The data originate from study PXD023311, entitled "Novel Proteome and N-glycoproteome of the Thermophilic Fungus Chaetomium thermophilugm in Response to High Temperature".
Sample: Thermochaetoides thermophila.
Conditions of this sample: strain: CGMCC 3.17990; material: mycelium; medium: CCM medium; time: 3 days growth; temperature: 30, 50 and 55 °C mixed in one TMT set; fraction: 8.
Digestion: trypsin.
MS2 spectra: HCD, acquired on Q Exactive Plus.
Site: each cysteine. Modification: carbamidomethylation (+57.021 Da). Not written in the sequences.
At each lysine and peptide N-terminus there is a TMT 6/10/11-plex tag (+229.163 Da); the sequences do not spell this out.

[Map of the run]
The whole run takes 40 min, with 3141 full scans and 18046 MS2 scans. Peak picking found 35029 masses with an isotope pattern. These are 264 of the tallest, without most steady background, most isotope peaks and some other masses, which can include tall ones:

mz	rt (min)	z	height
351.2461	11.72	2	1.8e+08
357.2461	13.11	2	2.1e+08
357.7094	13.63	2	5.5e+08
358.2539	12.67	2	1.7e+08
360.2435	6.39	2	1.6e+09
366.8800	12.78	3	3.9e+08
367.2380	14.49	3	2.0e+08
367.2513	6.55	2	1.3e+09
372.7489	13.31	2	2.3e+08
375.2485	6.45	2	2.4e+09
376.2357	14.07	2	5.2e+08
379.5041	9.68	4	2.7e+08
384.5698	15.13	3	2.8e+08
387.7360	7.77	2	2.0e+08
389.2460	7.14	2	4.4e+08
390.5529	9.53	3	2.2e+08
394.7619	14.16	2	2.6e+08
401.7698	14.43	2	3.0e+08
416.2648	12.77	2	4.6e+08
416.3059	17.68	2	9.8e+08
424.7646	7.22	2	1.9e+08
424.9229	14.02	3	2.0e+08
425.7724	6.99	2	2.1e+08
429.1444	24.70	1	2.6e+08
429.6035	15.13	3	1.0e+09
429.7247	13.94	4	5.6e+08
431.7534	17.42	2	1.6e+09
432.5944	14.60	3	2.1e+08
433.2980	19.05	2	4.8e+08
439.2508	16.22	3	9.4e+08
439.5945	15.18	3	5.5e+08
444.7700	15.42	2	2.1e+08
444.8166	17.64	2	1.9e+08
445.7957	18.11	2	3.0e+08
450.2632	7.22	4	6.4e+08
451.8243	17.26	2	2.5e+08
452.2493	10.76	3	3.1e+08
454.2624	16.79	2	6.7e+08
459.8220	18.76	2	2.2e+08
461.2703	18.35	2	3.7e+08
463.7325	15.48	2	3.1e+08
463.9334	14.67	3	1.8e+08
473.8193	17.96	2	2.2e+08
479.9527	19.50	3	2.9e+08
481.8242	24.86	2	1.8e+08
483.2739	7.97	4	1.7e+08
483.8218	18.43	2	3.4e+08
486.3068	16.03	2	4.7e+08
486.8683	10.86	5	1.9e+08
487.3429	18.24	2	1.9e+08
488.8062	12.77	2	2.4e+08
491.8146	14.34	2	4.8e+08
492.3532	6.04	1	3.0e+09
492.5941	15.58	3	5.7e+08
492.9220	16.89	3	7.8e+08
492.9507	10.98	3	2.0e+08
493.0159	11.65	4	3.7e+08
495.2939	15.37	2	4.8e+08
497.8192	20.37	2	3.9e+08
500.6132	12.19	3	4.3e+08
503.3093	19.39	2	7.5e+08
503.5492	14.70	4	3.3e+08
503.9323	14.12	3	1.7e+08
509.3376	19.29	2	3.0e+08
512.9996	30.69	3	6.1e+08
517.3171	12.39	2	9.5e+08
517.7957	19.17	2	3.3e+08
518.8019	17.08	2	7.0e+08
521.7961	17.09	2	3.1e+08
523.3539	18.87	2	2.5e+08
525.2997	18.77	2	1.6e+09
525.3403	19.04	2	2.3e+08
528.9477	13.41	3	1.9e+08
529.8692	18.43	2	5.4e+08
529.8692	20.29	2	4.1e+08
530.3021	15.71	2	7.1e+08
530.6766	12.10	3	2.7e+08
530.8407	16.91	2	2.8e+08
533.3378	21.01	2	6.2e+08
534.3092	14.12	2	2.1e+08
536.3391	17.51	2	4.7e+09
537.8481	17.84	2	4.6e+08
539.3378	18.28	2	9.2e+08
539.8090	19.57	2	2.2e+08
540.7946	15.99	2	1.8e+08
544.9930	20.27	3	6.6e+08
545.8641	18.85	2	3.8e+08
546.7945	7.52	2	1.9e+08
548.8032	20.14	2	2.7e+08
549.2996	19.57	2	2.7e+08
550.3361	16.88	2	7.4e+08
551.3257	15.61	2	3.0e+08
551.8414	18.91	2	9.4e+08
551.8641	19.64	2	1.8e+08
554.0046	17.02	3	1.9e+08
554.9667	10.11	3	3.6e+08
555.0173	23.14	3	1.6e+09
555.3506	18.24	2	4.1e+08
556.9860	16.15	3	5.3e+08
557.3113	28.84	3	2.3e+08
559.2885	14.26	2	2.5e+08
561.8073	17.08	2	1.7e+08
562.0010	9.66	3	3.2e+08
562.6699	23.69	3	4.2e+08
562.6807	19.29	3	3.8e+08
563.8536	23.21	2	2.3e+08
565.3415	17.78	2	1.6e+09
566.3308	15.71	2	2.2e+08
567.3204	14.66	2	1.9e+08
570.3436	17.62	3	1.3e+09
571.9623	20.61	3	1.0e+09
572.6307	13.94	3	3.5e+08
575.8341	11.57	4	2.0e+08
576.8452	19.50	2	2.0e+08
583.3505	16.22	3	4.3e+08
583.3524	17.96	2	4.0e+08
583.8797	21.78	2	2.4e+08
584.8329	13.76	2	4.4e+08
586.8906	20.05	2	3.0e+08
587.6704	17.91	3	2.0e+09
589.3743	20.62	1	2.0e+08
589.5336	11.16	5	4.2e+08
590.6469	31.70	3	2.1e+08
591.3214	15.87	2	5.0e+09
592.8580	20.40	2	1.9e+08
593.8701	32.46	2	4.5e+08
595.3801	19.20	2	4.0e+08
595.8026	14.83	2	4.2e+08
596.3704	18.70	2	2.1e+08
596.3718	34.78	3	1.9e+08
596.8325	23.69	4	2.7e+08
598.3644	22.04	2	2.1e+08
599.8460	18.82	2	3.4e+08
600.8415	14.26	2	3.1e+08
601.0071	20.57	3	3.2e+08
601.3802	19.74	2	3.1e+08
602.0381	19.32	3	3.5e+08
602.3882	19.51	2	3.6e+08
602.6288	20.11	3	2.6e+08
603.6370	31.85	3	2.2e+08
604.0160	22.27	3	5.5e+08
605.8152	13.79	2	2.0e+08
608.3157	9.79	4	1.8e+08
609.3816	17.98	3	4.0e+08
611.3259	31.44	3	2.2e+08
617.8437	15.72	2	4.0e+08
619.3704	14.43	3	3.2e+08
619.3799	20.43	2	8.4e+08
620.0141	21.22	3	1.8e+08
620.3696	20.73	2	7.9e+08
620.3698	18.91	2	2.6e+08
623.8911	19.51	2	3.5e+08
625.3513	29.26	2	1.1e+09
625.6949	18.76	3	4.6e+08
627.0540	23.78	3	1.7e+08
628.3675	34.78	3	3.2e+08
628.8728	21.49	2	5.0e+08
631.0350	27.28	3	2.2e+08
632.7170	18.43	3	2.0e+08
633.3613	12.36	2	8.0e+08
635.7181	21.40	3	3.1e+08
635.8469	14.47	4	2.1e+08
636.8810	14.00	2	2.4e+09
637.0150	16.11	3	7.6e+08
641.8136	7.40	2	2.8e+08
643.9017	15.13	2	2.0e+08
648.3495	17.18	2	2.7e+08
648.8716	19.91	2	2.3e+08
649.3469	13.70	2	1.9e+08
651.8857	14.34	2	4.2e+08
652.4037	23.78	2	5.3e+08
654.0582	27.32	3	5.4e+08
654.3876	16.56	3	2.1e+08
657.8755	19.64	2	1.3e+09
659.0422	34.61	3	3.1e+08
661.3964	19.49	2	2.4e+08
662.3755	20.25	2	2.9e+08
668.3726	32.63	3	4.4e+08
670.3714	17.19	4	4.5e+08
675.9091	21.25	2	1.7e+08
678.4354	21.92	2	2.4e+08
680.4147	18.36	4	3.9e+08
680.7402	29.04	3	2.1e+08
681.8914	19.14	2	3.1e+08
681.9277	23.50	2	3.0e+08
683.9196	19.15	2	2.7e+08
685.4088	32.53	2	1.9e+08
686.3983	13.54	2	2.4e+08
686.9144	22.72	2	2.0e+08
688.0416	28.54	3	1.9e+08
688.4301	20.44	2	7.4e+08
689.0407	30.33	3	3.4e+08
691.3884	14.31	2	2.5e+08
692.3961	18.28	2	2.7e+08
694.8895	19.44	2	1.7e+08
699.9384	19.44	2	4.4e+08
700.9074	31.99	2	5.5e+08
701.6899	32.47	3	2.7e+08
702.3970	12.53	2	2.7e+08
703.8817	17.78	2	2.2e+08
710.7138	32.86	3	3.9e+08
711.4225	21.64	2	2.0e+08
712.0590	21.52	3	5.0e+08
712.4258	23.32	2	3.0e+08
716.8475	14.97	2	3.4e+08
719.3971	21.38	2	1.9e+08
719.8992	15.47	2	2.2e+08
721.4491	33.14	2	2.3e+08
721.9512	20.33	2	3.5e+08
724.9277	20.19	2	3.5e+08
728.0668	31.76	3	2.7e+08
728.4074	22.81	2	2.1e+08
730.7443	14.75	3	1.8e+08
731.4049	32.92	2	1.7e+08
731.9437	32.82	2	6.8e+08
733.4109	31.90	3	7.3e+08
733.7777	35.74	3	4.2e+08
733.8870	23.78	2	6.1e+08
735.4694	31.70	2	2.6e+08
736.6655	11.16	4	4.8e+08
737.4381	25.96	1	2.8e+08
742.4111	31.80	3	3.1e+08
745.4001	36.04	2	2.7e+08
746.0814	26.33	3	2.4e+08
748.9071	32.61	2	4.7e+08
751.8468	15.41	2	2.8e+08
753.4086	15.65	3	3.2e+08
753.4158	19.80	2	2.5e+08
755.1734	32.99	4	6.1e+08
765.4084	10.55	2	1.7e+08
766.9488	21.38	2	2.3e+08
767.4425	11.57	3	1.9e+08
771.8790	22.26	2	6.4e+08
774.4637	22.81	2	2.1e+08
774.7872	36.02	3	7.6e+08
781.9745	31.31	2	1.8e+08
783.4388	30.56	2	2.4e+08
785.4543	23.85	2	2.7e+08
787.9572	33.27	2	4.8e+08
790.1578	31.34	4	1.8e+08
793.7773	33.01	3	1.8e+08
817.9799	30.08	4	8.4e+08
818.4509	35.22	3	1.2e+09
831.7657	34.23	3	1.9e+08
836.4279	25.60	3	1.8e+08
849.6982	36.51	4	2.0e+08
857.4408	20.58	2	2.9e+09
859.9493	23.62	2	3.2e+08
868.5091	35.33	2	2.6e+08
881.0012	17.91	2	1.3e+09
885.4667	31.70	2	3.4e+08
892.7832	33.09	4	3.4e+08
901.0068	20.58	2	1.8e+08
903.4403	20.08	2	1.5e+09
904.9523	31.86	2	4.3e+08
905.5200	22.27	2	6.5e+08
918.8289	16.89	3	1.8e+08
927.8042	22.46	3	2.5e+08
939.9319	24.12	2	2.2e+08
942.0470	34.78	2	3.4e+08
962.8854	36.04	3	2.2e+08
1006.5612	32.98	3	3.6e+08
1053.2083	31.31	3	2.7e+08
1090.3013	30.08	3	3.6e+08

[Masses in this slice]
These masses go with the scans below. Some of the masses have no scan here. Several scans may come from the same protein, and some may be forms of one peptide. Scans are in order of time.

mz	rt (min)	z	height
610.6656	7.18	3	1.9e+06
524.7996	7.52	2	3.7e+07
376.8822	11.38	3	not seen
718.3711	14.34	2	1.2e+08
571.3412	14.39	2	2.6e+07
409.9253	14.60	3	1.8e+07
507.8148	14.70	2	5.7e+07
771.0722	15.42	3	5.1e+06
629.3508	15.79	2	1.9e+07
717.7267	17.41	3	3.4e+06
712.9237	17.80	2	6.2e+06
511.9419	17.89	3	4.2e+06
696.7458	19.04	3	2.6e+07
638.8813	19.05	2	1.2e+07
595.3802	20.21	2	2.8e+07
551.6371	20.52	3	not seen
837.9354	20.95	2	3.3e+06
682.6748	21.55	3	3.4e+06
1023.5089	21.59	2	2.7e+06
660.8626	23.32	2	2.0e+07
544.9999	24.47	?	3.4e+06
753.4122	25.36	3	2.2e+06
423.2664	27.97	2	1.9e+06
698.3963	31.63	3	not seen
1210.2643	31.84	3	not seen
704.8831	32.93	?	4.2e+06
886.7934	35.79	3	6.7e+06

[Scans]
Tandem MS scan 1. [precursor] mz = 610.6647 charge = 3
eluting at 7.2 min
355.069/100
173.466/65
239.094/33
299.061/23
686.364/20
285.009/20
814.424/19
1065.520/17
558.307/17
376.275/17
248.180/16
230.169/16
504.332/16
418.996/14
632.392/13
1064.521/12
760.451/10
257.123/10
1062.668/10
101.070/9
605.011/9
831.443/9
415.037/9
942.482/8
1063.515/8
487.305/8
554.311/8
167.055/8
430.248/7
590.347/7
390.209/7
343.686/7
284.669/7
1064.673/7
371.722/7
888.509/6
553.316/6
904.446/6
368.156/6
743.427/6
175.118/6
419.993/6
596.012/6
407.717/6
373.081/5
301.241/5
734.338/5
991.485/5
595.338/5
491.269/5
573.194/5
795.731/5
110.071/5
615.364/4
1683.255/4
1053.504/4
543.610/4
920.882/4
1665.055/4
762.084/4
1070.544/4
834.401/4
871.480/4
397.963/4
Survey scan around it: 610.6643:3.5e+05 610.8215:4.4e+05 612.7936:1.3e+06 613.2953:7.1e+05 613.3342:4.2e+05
Sequence: AEQQQQQQQQK [secure, 99%]
Protein: Heat shock protein 70-like protein (CTHT_0015230, G0S1X9, Chaetomium thermophilum)
Annotation:
376.28	y1
504.33	y2
632.39	y3
760.45	y4
888.51	y5
430.25	b2
558.31	b3
686.36	b4
814.42	b5
942.48	b6
1070.54	b7
487.31	y2-NH3
615.36	y3-NH3
743.43	y4-NH3
871.48	y5-NH3
101.07	imm(Q)
230.17	cleaved tag

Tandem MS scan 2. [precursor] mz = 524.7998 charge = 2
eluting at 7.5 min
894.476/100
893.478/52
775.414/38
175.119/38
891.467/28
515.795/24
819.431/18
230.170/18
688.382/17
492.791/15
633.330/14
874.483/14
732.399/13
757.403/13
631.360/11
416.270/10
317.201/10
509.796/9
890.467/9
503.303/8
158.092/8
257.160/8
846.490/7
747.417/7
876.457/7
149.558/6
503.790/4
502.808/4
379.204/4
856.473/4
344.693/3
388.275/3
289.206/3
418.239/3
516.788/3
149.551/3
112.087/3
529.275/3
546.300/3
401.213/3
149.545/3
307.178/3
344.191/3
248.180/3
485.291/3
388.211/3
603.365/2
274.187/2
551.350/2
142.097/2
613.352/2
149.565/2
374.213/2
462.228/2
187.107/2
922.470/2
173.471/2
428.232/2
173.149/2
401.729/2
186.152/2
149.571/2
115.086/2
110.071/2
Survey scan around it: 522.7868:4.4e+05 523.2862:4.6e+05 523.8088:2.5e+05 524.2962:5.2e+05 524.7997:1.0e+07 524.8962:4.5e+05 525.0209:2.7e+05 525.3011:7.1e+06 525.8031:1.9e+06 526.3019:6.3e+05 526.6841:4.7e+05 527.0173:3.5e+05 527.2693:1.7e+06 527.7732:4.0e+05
Sequence: SVSQGSVR [secure, 99%]
Protein: Putative FAD binding protein (CTHT_0003860, G0RZR1, Chaetomium thermophilum)
Annotation:
175.12	y1
274.19	y2
418.24	y4
546.30	y5
633.33	y6
732.40	y7
317.20	b1
416.27	b2
503.30	b3
631.36	b4
688.38	b5
775.41	b6
874.48	b7
158.09	y1-NH3
257.16	y2-NH3
344.19	y3-NH3
401.21	y4-NH3
529.28	y5-NH3
485.29	b3-H2O
613.35	b4-H2O
757.40	b6-H2O
856.47	b7-H2O
289.21	a1
388.28	a2
603.37	a4
747.42	a6
846.49	a7
515.80	prec-H2O 2+
187.11	VS internal
112.09	imm(R-NH3)
230.17	cleaved tag

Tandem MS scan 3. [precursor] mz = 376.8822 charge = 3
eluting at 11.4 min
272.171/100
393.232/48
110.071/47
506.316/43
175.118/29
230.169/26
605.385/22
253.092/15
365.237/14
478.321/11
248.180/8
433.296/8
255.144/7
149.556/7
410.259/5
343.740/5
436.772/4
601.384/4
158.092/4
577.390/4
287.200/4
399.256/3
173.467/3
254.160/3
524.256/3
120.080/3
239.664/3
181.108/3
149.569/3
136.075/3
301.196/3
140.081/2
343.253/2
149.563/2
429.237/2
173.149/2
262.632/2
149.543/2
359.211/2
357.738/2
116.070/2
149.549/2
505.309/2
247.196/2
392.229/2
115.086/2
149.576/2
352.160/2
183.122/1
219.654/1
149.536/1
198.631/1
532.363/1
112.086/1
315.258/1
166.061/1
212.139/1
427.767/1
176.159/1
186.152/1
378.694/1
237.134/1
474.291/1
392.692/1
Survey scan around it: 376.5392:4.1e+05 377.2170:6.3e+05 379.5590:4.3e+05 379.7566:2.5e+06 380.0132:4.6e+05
Sequence: YIVHDPR [probable, 95%]
Protein: WH2 domain-containing protein (CTHT_0060040, G0SEX5, Chaetomium thermophilum)
Annotation:
175.12	y1
272.17	y2
524.26	y4
262.63	y4 2+
393.23	b1
506.32	b2
605.39	b3
429.24	b5 2+
158.09	y1-NH3
254.16	y2-H2O
255.14	y2-NH3
365.24	a1
478.32	a2
577.39	a3
237.13	VH internal
253.09	HD internal
352.16	VHD internal
110.07	imm(H)
112.09	imm(R-NH3)
136.08	imm(Y)
230.17	cleaved tag

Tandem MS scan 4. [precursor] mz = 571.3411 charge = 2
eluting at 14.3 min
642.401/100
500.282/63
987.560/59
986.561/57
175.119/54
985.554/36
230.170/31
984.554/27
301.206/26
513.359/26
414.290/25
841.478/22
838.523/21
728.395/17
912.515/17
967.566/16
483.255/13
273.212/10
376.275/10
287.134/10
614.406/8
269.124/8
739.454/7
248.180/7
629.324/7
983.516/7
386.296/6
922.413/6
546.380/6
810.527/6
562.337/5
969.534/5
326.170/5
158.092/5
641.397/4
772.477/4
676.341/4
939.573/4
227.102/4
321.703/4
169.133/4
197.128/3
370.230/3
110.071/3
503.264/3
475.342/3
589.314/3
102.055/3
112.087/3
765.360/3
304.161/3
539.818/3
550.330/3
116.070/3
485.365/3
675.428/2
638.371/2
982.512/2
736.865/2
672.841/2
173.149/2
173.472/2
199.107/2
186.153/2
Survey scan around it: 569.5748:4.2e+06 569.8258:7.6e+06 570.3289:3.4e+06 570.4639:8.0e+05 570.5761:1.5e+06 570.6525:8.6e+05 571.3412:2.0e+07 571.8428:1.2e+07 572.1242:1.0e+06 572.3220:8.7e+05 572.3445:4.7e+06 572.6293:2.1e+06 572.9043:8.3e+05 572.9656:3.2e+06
Sequence: AIVEPVER [secure, 99%]
Protein: Heat shock protein 70-like protein (CTHT_0015230, G0S1X9, Chaetomium thermophilum)
Annotation:
175.12	y1
304.16	y2
500.28	y4
629.32	y5
728.40	y6
841.48	y7
301.21	b1
414.29	b2
513.36	b3
642.40	b4
739.45	b5
838.52	b6
967.57	b7
158.09	y1-NH3
287.13	y2-NH3
483.26	y4-NH3
273.21	a1
386.30	a2
485.37	a3
614.41	a4
810.53	a6
939.57	a7
562.34	prec-H2O 2+
169.13	PV-CO internal
197.13	PV internal
199.11	EP-CO internal
227.10	EP internal
326.17	VEP internal
102.06	imm(E)
112.09	imm(R-NH3)
230.17	cleaved tag

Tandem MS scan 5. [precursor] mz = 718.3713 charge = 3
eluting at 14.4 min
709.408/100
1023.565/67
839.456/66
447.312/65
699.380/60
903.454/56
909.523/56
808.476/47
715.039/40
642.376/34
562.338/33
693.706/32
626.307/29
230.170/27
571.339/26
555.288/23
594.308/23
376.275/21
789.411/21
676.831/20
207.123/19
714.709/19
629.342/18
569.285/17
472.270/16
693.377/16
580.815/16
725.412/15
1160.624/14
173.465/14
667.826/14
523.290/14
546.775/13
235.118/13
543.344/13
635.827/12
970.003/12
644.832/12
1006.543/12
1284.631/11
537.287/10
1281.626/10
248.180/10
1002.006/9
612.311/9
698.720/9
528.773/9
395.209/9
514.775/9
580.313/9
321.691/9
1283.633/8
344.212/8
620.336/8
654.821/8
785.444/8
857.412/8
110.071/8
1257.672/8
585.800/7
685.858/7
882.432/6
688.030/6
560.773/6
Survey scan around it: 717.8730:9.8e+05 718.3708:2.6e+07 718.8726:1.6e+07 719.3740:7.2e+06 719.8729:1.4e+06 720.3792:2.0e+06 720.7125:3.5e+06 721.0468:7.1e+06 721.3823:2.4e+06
Sequence: no peptide assigned

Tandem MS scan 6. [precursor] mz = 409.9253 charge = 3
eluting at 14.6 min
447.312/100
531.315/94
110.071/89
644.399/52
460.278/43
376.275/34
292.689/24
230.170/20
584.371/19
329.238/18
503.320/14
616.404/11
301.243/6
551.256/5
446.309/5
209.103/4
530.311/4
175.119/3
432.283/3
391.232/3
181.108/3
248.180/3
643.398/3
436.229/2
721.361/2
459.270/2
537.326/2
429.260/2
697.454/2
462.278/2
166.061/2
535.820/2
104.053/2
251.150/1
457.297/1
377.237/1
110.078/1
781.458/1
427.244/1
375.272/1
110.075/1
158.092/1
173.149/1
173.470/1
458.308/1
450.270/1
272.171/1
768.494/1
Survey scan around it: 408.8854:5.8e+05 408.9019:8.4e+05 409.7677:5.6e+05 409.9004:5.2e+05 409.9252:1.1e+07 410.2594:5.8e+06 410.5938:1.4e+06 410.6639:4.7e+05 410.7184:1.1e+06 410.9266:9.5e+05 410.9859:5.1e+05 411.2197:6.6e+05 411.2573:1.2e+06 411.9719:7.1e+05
Sequence: VMALHAK [secure, 99%]
Protein: Enoyl-CoA hydratase domain-containing protein 3, mitochondrial (CTHT_0055670, G0SC26, Chaetomium thermophilum)
Annotation:
376.28	y1
447.31	y2
584.37	y3
292.69	y3 2+
697.45	y4
768.49	y5
450.27	y6 2+
329.24	b1
460.28	b2
531.32	b3
644.40	b4
781.46	b5
391.23	b5 2+
301.24	a1
432.28	a2
503.32	a3
616.40	a4
181.11	HA-CO internal
209.10	HA internal
251.15	LH internal
104.05	imm(M)
110.07	imm(H)
230.17	cleaved tag

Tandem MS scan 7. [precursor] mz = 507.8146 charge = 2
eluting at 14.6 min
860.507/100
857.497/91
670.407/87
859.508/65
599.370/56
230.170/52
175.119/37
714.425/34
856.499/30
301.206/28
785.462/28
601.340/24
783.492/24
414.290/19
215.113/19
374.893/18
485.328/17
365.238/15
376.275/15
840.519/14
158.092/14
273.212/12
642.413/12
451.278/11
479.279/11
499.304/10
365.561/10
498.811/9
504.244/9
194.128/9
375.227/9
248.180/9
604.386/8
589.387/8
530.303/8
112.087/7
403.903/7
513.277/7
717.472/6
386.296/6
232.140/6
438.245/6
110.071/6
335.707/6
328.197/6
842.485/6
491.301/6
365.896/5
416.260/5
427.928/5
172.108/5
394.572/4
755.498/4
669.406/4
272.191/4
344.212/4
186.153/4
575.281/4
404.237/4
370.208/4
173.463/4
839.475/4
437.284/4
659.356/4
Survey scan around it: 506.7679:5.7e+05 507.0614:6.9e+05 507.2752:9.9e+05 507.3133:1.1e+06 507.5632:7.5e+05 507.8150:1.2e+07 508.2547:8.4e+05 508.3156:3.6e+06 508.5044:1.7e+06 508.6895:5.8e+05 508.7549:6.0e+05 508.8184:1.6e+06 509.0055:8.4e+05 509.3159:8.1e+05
Sequence: AIANAIGR [secure, 99%]
Protein: Phosphotransferase (CTHT_0014980, G0S1V6, Chaetomium thermophilum)
Annotation:
175.12	y1
232.14	y2
416.26	y4
530.30	y5
601.34	y6
714.43	y7
301.21	b1
414.29	b2
485.33	b3
599.37	b4
670.41	b5
783.49	b6
840.52	b7
158.09	y1-NH3
215.11	y2-NH3
328.20	y3-NH3
513.28	y5-NH3
273.21	a1
386.30	a2
642.41	a5
755.50	a6
498.81	prec-H2O 2+
499.30	prec-NH3 2+
370.21	IANA internal
112.09	imm(R-NH3)
230.17	cleaved tag

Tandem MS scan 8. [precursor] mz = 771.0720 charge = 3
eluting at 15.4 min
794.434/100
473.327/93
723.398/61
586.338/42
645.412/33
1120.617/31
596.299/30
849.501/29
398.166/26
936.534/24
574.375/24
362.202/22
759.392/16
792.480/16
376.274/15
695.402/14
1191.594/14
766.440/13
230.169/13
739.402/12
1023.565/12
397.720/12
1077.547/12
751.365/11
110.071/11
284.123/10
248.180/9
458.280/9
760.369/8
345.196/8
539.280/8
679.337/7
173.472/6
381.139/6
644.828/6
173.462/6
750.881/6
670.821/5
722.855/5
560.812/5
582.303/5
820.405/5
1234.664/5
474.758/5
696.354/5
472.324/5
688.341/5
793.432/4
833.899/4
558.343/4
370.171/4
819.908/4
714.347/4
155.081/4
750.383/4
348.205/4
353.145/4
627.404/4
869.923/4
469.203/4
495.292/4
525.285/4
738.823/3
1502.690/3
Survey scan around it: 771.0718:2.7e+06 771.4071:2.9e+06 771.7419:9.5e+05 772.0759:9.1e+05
Sequence: DIQHAPGENPSSGFATPK [secure, 99%]
Protein: Putative chaperone binding protein (CTHT_0043630, G0S8W2, Chaetomium thermophilum)
Annotation:
376.27	y1
473.33	y2
574.38	y3
645.41	y4
792.48	y5
849.50	y6
936.53	y7
1023.57	y8
1120.62	y9
560.81	y9 2+
1234.66	y10
759.39	y13 2+
345.20	b1
458.28	b2
586.34	b3
723.40	b4
362.20	b4 2+
794.43	b5
397.72	b5 2+
474.76	b7 2+
1077.55	b8
539.28	b8 2+
1191.59	b9
596.30	b9 2+
644.83	b10 2+
688.34	b11 2+
760.37	b13 2+
833.90	b14 2+
627.40	y4-H2O
750.38	y13-H2O 2+
750.88	y13-NH3 2+
679.34	b11-H2O 2+
722.86	b12-H2O 2+
751.37	b13-H2O 2+
558.34	a3
695.40	a4
766.44	a5
155.08	PG internal
284.12	PGE internal
398.17	PGEN internal
110.07	imm(H)
230.17	cleaved tag

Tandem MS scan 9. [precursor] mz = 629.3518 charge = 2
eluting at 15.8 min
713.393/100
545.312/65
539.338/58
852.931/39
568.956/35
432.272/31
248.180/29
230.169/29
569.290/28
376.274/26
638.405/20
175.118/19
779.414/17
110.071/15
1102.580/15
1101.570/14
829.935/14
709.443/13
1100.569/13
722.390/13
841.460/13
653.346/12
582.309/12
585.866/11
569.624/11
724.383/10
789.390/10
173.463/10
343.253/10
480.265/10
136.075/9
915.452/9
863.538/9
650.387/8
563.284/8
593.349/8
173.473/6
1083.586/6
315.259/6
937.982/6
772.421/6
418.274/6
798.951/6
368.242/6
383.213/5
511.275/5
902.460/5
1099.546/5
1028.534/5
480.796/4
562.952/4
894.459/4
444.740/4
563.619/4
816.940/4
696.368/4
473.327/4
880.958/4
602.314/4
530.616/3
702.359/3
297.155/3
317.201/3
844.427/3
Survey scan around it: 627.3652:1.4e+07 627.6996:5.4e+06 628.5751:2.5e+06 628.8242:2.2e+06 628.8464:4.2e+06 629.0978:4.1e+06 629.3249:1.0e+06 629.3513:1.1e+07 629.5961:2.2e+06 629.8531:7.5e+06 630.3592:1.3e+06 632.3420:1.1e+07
Sequence: LSDPAQIER [probable, 90%] / LSDPQAIER [outside chance, 10%]
Protein: AP-1 complex subunit gamma (CTHT_0067850, G0SGW9, Chaetomium thermophilum)
Annotation, taking the likeliest candidate:
175.12	y1
915.45	y8
343.25	b1
545.31	b3
841.46	b6
1083.59	b8
696.37	y6-NH3
315.26	a1
297.16	PAQ internal
230.17	cleaved tag

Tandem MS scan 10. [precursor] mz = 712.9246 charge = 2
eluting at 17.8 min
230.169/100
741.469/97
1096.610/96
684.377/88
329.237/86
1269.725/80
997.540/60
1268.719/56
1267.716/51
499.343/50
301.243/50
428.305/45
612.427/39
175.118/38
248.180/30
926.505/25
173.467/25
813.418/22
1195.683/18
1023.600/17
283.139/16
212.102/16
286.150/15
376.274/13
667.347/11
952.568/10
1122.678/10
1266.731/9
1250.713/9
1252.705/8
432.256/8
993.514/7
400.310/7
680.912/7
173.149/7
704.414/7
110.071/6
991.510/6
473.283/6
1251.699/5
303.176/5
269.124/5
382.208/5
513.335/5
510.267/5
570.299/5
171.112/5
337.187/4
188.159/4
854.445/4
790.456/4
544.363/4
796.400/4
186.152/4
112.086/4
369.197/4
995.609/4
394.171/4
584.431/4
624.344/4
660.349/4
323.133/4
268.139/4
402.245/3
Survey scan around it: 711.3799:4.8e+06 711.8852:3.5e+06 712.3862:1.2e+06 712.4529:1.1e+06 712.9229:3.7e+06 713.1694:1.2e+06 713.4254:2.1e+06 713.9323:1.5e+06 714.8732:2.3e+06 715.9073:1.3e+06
Sequence: VVAIEPNAVQR [secure, 99%]
Protein: AP-1 complex subunit gamma (CTHT_0067850, G0SGW9, Chaetomium thermophilum)
Annotation:
175.12	y1
303.18	y2
402.25	y3
473.28	y4
684.38	y6
813.42	y7
926.51	y8
997.54	y9
1096.61	y10
329.24	b1
428.31	b2
499.34	b3
612.43	b4
741.47	b5
952.57	b7
1023.60	b8
1122.68	b9
286.15	y2-NH3
570.30	y5-NH3
667.35	y6-NH3
796.40	y7-NH3
301.24	a1
400.31	a2
584.43	a4
995.61	a8
704.41	prec-NH3 2+
171.11	VA internal
212.10	PN internal
283.14	PNA internal
382.21	PNAV internal
510.27	PNAVQ internal
112.09	imm(R-NH3)
230.17	cleaved tag

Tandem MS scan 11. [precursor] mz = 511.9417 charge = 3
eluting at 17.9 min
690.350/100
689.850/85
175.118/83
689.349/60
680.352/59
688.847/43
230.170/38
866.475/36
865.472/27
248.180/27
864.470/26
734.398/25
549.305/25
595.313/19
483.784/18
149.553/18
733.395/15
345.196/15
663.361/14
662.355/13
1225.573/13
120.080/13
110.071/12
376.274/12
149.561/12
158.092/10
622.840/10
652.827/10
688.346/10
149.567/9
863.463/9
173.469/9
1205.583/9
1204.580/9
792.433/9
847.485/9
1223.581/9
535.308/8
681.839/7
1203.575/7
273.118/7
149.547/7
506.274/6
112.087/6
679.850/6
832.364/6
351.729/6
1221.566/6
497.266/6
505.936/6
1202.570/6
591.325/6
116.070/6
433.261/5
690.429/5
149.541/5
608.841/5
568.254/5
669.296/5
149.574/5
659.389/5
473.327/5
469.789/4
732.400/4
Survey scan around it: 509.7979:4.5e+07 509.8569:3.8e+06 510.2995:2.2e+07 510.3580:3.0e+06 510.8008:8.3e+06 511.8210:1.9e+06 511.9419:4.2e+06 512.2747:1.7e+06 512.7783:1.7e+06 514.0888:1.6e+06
Sequence: DKYTMFDR [secure, 99%]
Protein: Large ribosomal subunit protein mL60 (CTHT_0022630, G0S4F5, Chaetomium thermophilum)
Annotation:
175.12	y1
568.25	y4
669.30	y5
832.36	y6
595.31	y7 2+
345.20	b1
351.73	b2 2+
433.26	b3 2+
483.78	b4 2+
549.31	b5 2+
622.84	b6 2+
680.35	b7 2+
158.09	y1-NH3
273.12	y2-NH3
505.94	prec-H2O 3+
112.09	imm(R-NH3)
120.08	imm(F)
230.17	cleaved tag
506.27	prec-H2O 3+ iso1

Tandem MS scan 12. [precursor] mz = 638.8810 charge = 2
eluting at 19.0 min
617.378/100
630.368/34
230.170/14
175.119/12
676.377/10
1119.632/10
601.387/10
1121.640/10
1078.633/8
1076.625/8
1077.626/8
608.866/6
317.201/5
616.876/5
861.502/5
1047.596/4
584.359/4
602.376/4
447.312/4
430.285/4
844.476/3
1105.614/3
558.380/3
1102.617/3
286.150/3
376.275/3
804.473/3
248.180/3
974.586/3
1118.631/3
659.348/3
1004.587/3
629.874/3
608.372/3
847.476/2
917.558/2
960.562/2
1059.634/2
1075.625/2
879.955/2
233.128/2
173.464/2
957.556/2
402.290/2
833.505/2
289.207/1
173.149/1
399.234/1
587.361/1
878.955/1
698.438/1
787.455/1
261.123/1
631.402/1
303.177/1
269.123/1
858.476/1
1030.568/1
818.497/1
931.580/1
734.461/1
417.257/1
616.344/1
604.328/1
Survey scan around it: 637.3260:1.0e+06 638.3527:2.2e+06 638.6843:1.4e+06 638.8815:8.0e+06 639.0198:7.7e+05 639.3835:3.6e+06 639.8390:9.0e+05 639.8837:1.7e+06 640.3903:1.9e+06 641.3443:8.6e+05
Sequence: SLAGAGTGGK [uncertain, 40%] / something unlisted [uncertain, 60%]
Protein: rRNA methyltransferase 2, mitochondrial (CTHT_0045220, G0S9B4, Chaetomium thermophilum), if the peptide is right
Annotation:
376.28	y1
847.48	y8
960.56	y9
317.20	b1
430.29	b2
787.46	b7
844.48	b8
289.21	a1
402.29	a2
629.87	prec-H2O 2+
630.37	prec-NH3 2+
230.17	cleaved tag

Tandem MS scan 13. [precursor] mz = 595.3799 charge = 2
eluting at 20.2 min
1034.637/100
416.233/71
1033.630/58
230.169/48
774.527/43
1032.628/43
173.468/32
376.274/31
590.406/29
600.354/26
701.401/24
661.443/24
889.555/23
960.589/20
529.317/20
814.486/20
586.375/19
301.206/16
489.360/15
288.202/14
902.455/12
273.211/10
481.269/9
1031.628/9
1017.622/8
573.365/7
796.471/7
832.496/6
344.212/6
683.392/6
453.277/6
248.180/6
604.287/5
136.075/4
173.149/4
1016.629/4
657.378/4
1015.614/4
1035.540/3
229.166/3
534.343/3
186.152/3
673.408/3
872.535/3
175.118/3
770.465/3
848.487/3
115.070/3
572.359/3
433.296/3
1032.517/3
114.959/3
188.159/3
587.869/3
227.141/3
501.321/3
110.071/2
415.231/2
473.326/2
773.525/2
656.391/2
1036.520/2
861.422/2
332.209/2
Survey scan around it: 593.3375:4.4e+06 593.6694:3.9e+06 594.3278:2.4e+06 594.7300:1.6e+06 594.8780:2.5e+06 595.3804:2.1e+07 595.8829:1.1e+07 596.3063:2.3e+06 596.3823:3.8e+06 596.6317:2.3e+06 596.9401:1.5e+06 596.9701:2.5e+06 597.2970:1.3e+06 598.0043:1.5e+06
Sequence: ADLATLK [secure, 99%]
Protein: Heat shock protein 70-like protein (CTHT_0015230, G0S1X9, Chaetomium thermophilum)
Annotation:
376.27	y1
489.36	y2
590.41	y3
661.44	y4
774.53	y5
889.56	y6
301.21	b1
416.23	b2
529.32	b3
600.35	b4
701.40	b5
814.49	b6
872.54	y6-NH3
683.39	b5-H2O
796.47	b6-H2O
273.21	a1
501.32	a3
572.36	a4
673.41	a5
586.38	prec-H2O 2+
230.17	cleaved tag

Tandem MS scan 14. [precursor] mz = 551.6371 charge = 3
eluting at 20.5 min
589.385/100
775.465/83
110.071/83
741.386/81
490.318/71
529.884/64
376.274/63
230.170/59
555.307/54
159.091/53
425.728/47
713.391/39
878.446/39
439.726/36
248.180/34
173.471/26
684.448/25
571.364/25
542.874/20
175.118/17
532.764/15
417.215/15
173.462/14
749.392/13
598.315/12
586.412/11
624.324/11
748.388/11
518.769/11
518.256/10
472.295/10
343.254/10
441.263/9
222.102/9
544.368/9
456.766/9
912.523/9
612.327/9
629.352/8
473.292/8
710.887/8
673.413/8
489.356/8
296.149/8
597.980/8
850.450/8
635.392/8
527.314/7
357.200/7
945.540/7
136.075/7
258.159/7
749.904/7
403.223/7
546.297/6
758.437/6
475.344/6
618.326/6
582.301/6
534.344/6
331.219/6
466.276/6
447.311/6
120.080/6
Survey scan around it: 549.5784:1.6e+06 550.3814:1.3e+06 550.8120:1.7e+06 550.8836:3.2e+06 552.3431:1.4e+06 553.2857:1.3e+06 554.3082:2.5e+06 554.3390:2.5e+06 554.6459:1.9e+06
Sequence: PNNWHWVNK [secure, 99%]
Protein: Putative chaperone binding protein (CTHT_0043630, G0S8W2, Chaetomium thermophilum)
Annotation:
376.27	y1
490.32	y2
589.39	y3
775.47	y4
912.52	y5
456.77	y5 2+
441.26	b2
555.31	b3
741.39	b4
878.45	b5
439.73	b5 2+
532.76	b6 2+
582.30	b7 2+
473.29	y2-NH3
758.44	y4-NH3
598.32	y7-NH3 2+
527.31	a3
713.39	a4
850.45	a5
110.07	imm(H)
159.09	imm(W)
230.17	cleaved tag

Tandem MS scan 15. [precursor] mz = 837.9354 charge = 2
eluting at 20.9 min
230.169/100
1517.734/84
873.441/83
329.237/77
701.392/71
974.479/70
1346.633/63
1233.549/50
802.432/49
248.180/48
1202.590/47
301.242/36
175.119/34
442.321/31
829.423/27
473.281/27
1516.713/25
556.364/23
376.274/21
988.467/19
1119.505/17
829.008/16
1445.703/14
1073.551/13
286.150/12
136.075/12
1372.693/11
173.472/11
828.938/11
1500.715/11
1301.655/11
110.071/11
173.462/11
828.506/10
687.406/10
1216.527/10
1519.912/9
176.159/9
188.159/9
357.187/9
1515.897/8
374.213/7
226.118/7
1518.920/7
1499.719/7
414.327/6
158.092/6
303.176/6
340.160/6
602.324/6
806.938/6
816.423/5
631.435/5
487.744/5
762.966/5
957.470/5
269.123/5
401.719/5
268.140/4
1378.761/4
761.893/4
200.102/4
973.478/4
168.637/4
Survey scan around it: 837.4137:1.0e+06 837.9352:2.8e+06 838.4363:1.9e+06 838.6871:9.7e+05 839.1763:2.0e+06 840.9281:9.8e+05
Sequence: VINMDGDVEVAQR [secure, 99%]
Protein: Putative chaperone binding protein (CTHT_0043630, G0S8W2, Chaetomium thermophilum)
Annotation:
175.12	y1
303.18	y2
374.21	y3
473.28	y4
602.32	y5
701.39	y6
816.42	y7
873.44	y8
988.47	y9
1119.51	y10
1233.55	y11
1346.63	y12
329.24	b1
442.32	b2
556.36	b3
687.41	b4
802.43	b5
974.48	b7
1073.55	b8
1202.59	b9
1301.66	b10
1372.69	b11
158.09	y1-NH3
286.15	y2-NH3
357.19	y3-NH3
1216.53	y11-NH3
301.24	a1
414.33	a2
828.94	prec-H2O 2+
829.42	prec-NH3 2+
200.10	AQ internal
230.17	cleaved tag

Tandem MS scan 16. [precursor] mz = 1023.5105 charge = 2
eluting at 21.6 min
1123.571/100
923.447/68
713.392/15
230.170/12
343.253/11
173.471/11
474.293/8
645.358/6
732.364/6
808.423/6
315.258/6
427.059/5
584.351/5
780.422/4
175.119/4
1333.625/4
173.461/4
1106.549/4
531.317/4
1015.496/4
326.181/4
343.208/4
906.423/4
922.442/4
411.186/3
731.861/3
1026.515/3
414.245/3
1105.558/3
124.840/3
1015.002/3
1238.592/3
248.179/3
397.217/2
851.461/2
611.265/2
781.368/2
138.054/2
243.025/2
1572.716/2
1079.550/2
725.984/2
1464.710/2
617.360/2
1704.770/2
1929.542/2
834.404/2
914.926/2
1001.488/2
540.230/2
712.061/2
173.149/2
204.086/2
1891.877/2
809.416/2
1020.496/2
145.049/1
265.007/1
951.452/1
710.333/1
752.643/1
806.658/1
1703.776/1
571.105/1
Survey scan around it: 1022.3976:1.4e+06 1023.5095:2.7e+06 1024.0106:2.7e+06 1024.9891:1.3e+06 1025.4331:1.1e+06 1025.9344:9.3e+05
Sequence: LMGNYDPPTDEAVAPAR [secure, 99%]
Protein: DUF2264 domain-containing protein (CTHT_0028140, G0S7H3, Chaetomium thermophilum)
Annotation:
175.12	y1
343.21	y3
414.25	y4
584.35	y6
713.39	y7
1026.52	y10
1123.57	y11
1238.59	y12
1572.72	y15
1703.78	y16
343.25	b1
474.29	b2
531.32	b3
645.36	b4
808.42	b5
923.45	b6
1020.50	b7
1333.63	b10
326.18	y3-NH3
397.22	y4-NH3
1105.56	y11-H2O
1106.55	y11-NH3
906.42	b6-NH3
315.26	a1
617.36	a4
780.42	a5
1015.00	prec-NH3 2+
411.19	DPPT internal
540.23	PPTDE internal
611.27	PPTDEA internal
230.17	cleaved tag
1015.50	prec-NH3 2+ iso1
1704.77	y16 iso1

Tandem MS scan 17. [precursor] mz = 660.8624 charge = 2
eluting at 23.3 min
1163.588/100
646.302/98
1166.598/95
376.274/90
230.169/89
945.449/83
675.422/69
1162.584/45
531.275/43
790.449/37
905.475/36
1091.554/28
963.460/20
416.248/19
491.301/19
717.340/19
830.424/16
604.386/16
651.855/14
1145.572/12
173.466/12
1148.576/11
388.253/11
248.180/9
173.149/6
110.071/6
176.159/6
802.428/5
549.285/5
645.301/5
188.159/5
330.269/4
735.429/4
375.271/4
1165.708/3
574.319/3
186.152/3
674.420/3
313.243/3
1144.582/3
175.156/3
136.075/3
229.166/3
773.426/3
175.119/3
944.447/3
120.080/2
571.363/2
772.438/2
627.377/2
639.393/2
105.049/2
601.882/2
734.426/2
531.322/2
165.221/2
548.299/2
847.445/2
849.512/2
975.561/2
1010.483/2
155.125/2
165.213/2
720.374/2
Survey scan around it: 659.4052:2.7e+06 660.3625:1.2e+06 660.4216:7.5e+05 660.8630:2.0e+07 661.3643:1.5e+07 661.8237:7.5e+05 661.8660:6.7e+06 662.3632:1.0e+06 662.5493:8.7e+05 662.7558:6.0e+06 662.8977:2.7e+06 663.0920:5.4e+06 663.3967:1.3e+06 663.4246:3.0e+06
Sequence: WDDALDK [secure, 99%]
Protein: Phosphotransferase (CTHT_0014980, G0S1V6, Chaetomium thermophilum)
Annotation:
376.27	y1
491.30	y2
604.39	y3
675.42	y4
790.45	y5
905.48	y6
416.25	b1
531.28	b2
646.30	b3
717.34	b4
830.42	b5
945.45	b6
772.44	y5-H2O
773.43	y5-NH3
388.25	a1
802.43	a5
651.86	prec-H2O 2+
230.17	cleaved tag

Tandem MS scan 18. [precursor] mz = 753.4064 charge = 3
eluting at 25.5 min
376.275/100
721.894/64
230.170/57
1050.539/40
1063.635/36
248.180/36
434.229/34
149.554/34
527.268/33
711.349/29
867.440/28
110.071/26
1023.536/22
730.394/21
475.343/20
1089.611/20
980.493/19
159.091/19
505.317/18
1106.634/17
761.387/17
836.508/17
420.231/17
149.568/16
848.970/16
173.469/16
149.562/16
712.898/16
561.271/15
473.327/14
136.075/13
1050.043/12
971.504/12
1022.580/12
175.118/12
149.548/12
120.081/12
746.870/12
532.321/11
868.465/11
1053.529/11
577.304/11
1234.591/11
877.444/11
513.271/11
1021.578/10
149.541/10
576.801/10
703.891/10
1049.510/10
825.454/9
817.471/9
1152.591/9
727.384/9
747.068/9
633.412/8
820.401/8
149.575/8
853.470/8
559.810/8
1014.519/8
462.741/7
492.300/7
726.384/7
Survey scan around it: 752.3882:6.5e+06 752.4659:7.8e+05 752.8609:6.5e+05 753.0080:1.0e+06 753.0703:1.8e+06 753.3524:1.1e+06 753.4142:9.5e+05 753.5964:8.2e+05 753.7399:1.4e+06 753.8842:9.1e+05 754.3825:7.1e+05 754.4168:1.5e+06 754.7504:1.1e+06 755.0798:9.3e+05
Sequence: SEDAKEGMDAFLEK isolated at M+1 [secure, 99%]
Protein: Enoyl-CoA hydratase domain-containing protein 3, mitochondrial (CTHT_0055670, G0SC26, Chaetomium thermophilum)
Annotation:
376.28	y1
505.32	y2
836.51	y5
848.97	y11 2+
561.27	b3
559.81	b6 2+
711.35	b9 2+
746.87	b10 2+
820.40	b11 2+
747.07	prec-H2O 3+
120.08	imm(F)
230.17	cleaved tag

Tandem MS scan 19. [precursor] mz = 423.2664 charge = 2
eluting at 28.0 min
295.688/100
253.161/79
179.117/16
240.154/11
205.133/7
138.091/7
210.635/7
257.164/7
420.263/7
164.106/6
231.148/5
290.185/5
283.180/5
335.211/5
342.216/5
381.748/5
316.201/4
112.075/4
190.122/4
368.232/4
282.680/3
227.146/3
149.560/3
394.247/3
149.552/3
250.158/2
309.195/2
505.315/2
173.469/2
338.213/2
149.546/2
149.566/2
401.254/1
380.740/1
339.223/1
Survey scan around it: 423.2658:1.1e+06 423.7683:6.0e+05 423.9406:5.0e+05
Sequence: unknown

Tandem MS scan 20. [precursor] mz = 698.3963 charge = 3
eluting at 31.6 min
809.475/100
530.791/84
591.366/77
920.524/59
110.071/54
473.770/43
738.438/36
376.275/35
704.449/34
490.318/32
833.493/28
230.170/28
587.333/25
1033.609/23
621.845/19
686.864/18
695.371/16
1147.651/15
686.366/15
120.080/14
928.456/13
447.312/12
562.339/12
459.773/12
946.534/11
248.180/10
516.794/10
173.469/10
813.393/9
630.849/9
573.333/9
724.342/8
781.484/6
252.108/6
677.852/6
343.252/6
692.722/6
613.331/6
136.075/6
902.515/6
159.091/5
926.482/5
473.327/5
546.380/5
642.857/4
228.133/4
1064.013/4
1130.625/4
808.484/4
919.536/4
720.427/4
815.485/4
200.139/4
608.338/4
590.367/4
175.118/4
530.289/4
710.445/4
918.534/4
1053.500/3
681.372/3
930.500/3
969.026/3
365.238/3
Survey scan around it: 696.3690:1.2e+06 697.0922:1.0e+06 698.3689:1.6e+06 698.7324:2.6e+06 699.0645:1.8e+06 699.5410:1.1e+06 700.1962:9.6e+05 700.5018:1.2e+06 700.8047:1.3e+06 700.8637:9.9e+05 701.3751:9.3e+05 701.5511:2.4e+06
Sequence: LFTFAHNLSEITNK [secure, 99%]
Protein: Uncharacterized protein (CTHT_0009840, G0S0F5, Chaetomium thermophilum)
Annotation:
376.28	y1
704.45	y4
833.49	y5
920.52	y6
1033.61	y7
1147.65	y8
642.86	y9 2+
343.25	b1
490.32	b2
591.37	b3
738.44	b4
809.48	b5
946.53	b6
473.77	b6 2+
530.79	b7 2+
587.33	b8 2+
630.85	b9 2+
695.37	b10 2+
815.49	y5-H2O
902.52	y6-H2O
1130.63	y8-NH3
720.43	b4-H2O
621.85	b9-H2O 2+
686.37	b10-H2O 2+
710.45	a4
781.48	a5
918.53	a6
692.72	prec-NH3 3+
200.14	NL-CO internal
228.13	NL internal
252.11	HN internal
110.07	imm(H)
120.08	imm(F)
230.17	cleaved tag
686.86	b10-H2O 2+ iso1

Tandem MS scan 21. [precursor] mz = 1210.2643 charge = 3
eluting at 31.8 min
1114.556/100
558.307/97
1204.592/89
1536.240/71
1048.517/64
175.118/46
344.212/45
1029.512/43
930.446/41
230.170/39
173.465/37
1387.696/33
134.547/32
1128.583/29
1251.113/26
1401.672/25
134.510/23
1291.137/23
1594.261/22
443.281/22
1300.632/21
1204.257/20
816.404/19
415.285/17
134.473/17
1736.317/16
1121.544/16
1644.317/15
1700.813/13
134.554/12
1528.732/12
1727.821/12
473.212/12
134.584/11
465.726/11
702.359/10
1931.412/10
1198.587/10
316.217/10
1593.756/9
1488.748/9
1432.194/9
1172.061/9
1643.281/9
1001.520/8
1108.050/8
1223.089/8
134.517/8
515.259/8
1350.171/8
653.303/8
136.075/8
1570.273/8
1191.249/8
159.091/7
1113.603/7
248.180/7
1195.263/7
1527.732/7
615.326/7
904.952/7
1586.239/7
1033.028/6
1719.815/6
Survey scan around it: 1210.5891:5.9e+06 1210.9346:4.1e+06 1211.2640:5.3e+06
Sequence: NVDGSNNVVGTDYSSLFSRPLEPANIYWER [secure, 99%]
Protein: Uncharacterized protein (CTHT_0058120, G0SCR1, Chaetomium thermophilum)
Annotation:
175.12	y1
653.30	y4
1048.52	y8
1387.70	y11
1033.03	y17 2+
1114.56	y18 2+
1172.06	y19 2+
1251.11	y21 2+
1300.63	y22 2+
1350.17	y23 2+
1536.24	y27 2+
1593.76	y28 2+
1643.28	y29 2+
344.21	b1
443.28	b2
558.31	b3
615.33	b4
702.36	b5
816.40	b6
930.45	b7
1029.51	b8
1128.58	b9
1401.67	b12
1121.54	b19 2+
1291.14	b22 2+
1432.19	b25 2+
1488.75	b26 2+
1570.27	b27 2+
1727.82	b29 2+
473.21	y3-NH3
1527.73	y27-NH3 2+
316.22	a1
415.29	a2
1001.52	a8
1204.26	prec-H2O 3+
1204.59	prec-NH3 3+
136.08	imm(Y)
159.09	imm(W)
230.17	cleaved tag
1594.26	y28 2+ iso1

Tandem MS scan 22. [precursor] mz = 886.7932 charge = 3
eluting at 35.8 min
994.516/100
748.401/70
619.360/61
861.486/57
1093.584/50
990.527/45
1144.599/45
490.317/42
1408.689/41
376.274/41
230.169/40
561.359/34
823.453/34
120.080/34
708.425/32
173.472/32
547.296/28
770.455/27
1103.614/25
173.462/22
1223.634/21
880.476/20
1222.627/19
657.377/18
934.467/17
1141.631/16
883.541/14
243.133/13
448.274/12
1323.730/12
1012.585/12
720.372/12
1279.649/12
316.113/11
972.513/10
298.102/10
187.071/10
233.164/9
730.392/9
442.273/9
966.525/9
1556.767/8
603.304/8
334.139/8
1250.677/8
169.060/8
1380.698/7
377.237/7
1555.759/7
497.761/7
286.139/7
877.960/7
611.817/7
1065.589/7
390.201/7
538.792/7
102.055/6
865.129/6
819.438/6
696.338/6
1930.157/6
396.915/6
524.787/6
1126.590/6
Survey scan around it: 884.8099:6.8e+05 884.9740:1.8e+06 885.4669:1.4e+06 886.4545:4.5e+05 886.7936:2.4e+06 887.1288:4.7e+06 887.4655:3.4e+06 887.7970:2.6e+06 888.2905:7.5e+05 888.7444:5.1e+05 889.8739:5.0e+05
Sequence: FALFDGNVEGEFLELEENK [secure, 99%]
Protein: Putative chaperone binding protein (CTHT_0043630, G0S8W2, Chaetomium thermophilum)
Annotation:
376.27	y1
490.32	y2
619.36	y3
748.40	y4
861.49	y5
990.53	y6
1103.61	y7
1250.68	y8
377.24	b1
448.27	b2
561.36	b3
708.43	b4
823.45	b5
880.48	b6
994.52	b7
1093.58	b8
1222.63	b9
1279.65	b10
1408.69	b11
1555.76	b12
730.39	y4-H2O
972.51	y6-H2O
966.53	a7
1065.59	a8
1380.70	a11
169.06	EG-H2O internal
187.07	EG internal
243.13	LE internal
286.14	VEG internal
298.10	EGE-H2O internal
316.11	EGE internal
334.14	GEF internal
390.20	EFL internal
102.06	imm(E)
120.08	imm(F)
230.17	cleaved tag
1223.63	b9 iso1
1556.77	b12 iso1

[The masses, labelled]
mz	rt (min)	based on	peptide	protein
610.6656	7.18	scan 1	AEQQQQQQQQK	Heat shock protein 70-like protein (G0S1X9)
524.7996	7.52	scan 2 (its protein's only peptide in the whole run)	SVSQGSVR	Putative FAD binding protein (G0RZR1) (rests on one peptide)
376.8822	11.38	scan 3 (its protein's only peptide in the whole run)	YIVHDPR	WH2 domain-containing protein (G0SEX5) (rests on one peptide)
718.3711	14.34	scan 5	unknown	-
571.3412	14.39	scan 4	AIVEPVER	Heat shock protein 70-like protein (G0S1X9)
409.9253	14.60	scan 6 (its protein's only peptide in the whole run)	VMALHAK	Enoyl-CoA hydratase domain-containing protein 3, mitochondrial (G0SC26) (rests on one peptide)
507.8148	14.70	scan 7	AIANAIGR	Phosphotransferase (G0S1V6)
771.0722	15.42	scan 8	DIQHAPGENPSSGFATPK	Putative chaperone binding protein (G0S8W2)
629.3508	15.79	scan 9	LSDPAQIER	AP-1 complex subunit gamma (G0SGW9)
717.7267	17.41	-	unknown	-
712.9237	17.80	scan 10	VVAIEPNAVQR	AP-1 complex subunit gamma (G0SGW9)
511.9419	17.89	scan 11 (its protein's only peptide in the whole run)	DKYTMFDR	Large ribosomal subunit protein mL60 (G0S4F5) (rests on one peptide)
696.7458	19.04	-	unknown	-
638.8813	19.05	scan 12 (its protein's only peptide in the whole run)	SLAGAGTGGK (only a guess)	rRNA methyltransferase 2, mitochondrial (G0S9B4), if the peptide is right (rests on one peptide)
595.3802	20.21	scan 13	ADLATLK	Heat shock protein 70-like protein (G0S1X9)
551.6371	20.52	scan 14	PNNWHWVNK	Putative chaperone binding protein (G0S8W2)
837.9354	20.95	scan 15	VINMDGDVEVAQR	Putative chaperone binding protein (G0S8W2)
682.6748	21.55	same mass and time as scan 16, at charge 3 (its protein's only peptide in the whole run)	LMGNYDPPTDEAVAPAR	DUF2264 domain-containing protein (G0S7H3) (rests on one peptide)
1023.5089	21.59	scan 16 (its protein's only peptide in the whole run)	LMGNYDPPTDEAVAPAR	DUF2264 domain-containing protein (G0S7H3) (rests on one peptide)
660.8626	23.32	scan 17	WDDALDK	Phosphotransferase (G0S1V6)
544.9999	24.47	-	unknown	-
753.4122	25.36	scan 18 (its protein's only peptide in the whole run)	SEDAKEGMDAFLEK isolated at M+1	Enoyl-CoA hydratase domain-containing protein 3, mitochondrial (G0SC26) (rests on one peptide)
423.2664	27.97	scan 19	unknown	-
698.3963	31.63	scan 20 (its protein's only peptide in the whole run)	LFTFAHNLSEITNK	Uncharacterized protein (G0S0F5) (rests on one peptide)
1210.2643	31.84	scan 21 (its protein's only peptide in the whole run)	NVDGSNNVVGTDYSSLFSRPLEPANIYWER	Uncharacterized protein (G0SCR1) (rests on one peptide)
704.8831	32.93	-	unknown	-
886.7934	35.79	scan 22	FALFDGNVEGEFLELEENK	Putative chaperone binding protein (G0S8W2)

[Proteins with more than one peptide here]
- Scans 1, 4 and 13: 3 peptides of Heat shock protein 70-like protein (CTHT_0015230, G0S1X9, Chaetomium thermophilum). These scans cover residues 677-683, 766-773 and 1015-1025 of its 1037 residues.
- Scans 6 and 18: 2 peptides of Enoyl-CoA hydratase domain-containing protein 3, mitochondrial (CTHT_0055670, G0SC26, Chaetomium thermophilum). These scans cover residues 324-344 of its 352 residues.
- Scans 7 and 17: 2 peptides of Phosphotransferase (CTHT_0014980, G0S1V6, Chaetomium thermophilum). These scans cover residues 284-290 and 399-406 of its 547 residues.
- Scans 8, 14, 15 and 22: 4 peptides of Putative chaperone binding protein (CTHT_0043630, G0S8W2, Chaetomium thermophilum). These scans cover residues 6-14, 45-57, 147-164 and 242-260 of its 654 residues.
- Scans 9 and 10: 2 peptides of AP-1 complex subunit gamma (CTHT_0067850, G0SGW9, Chaetomium thermophilum). These scans cover residues 340-350 and 544-552 of its 854 residues.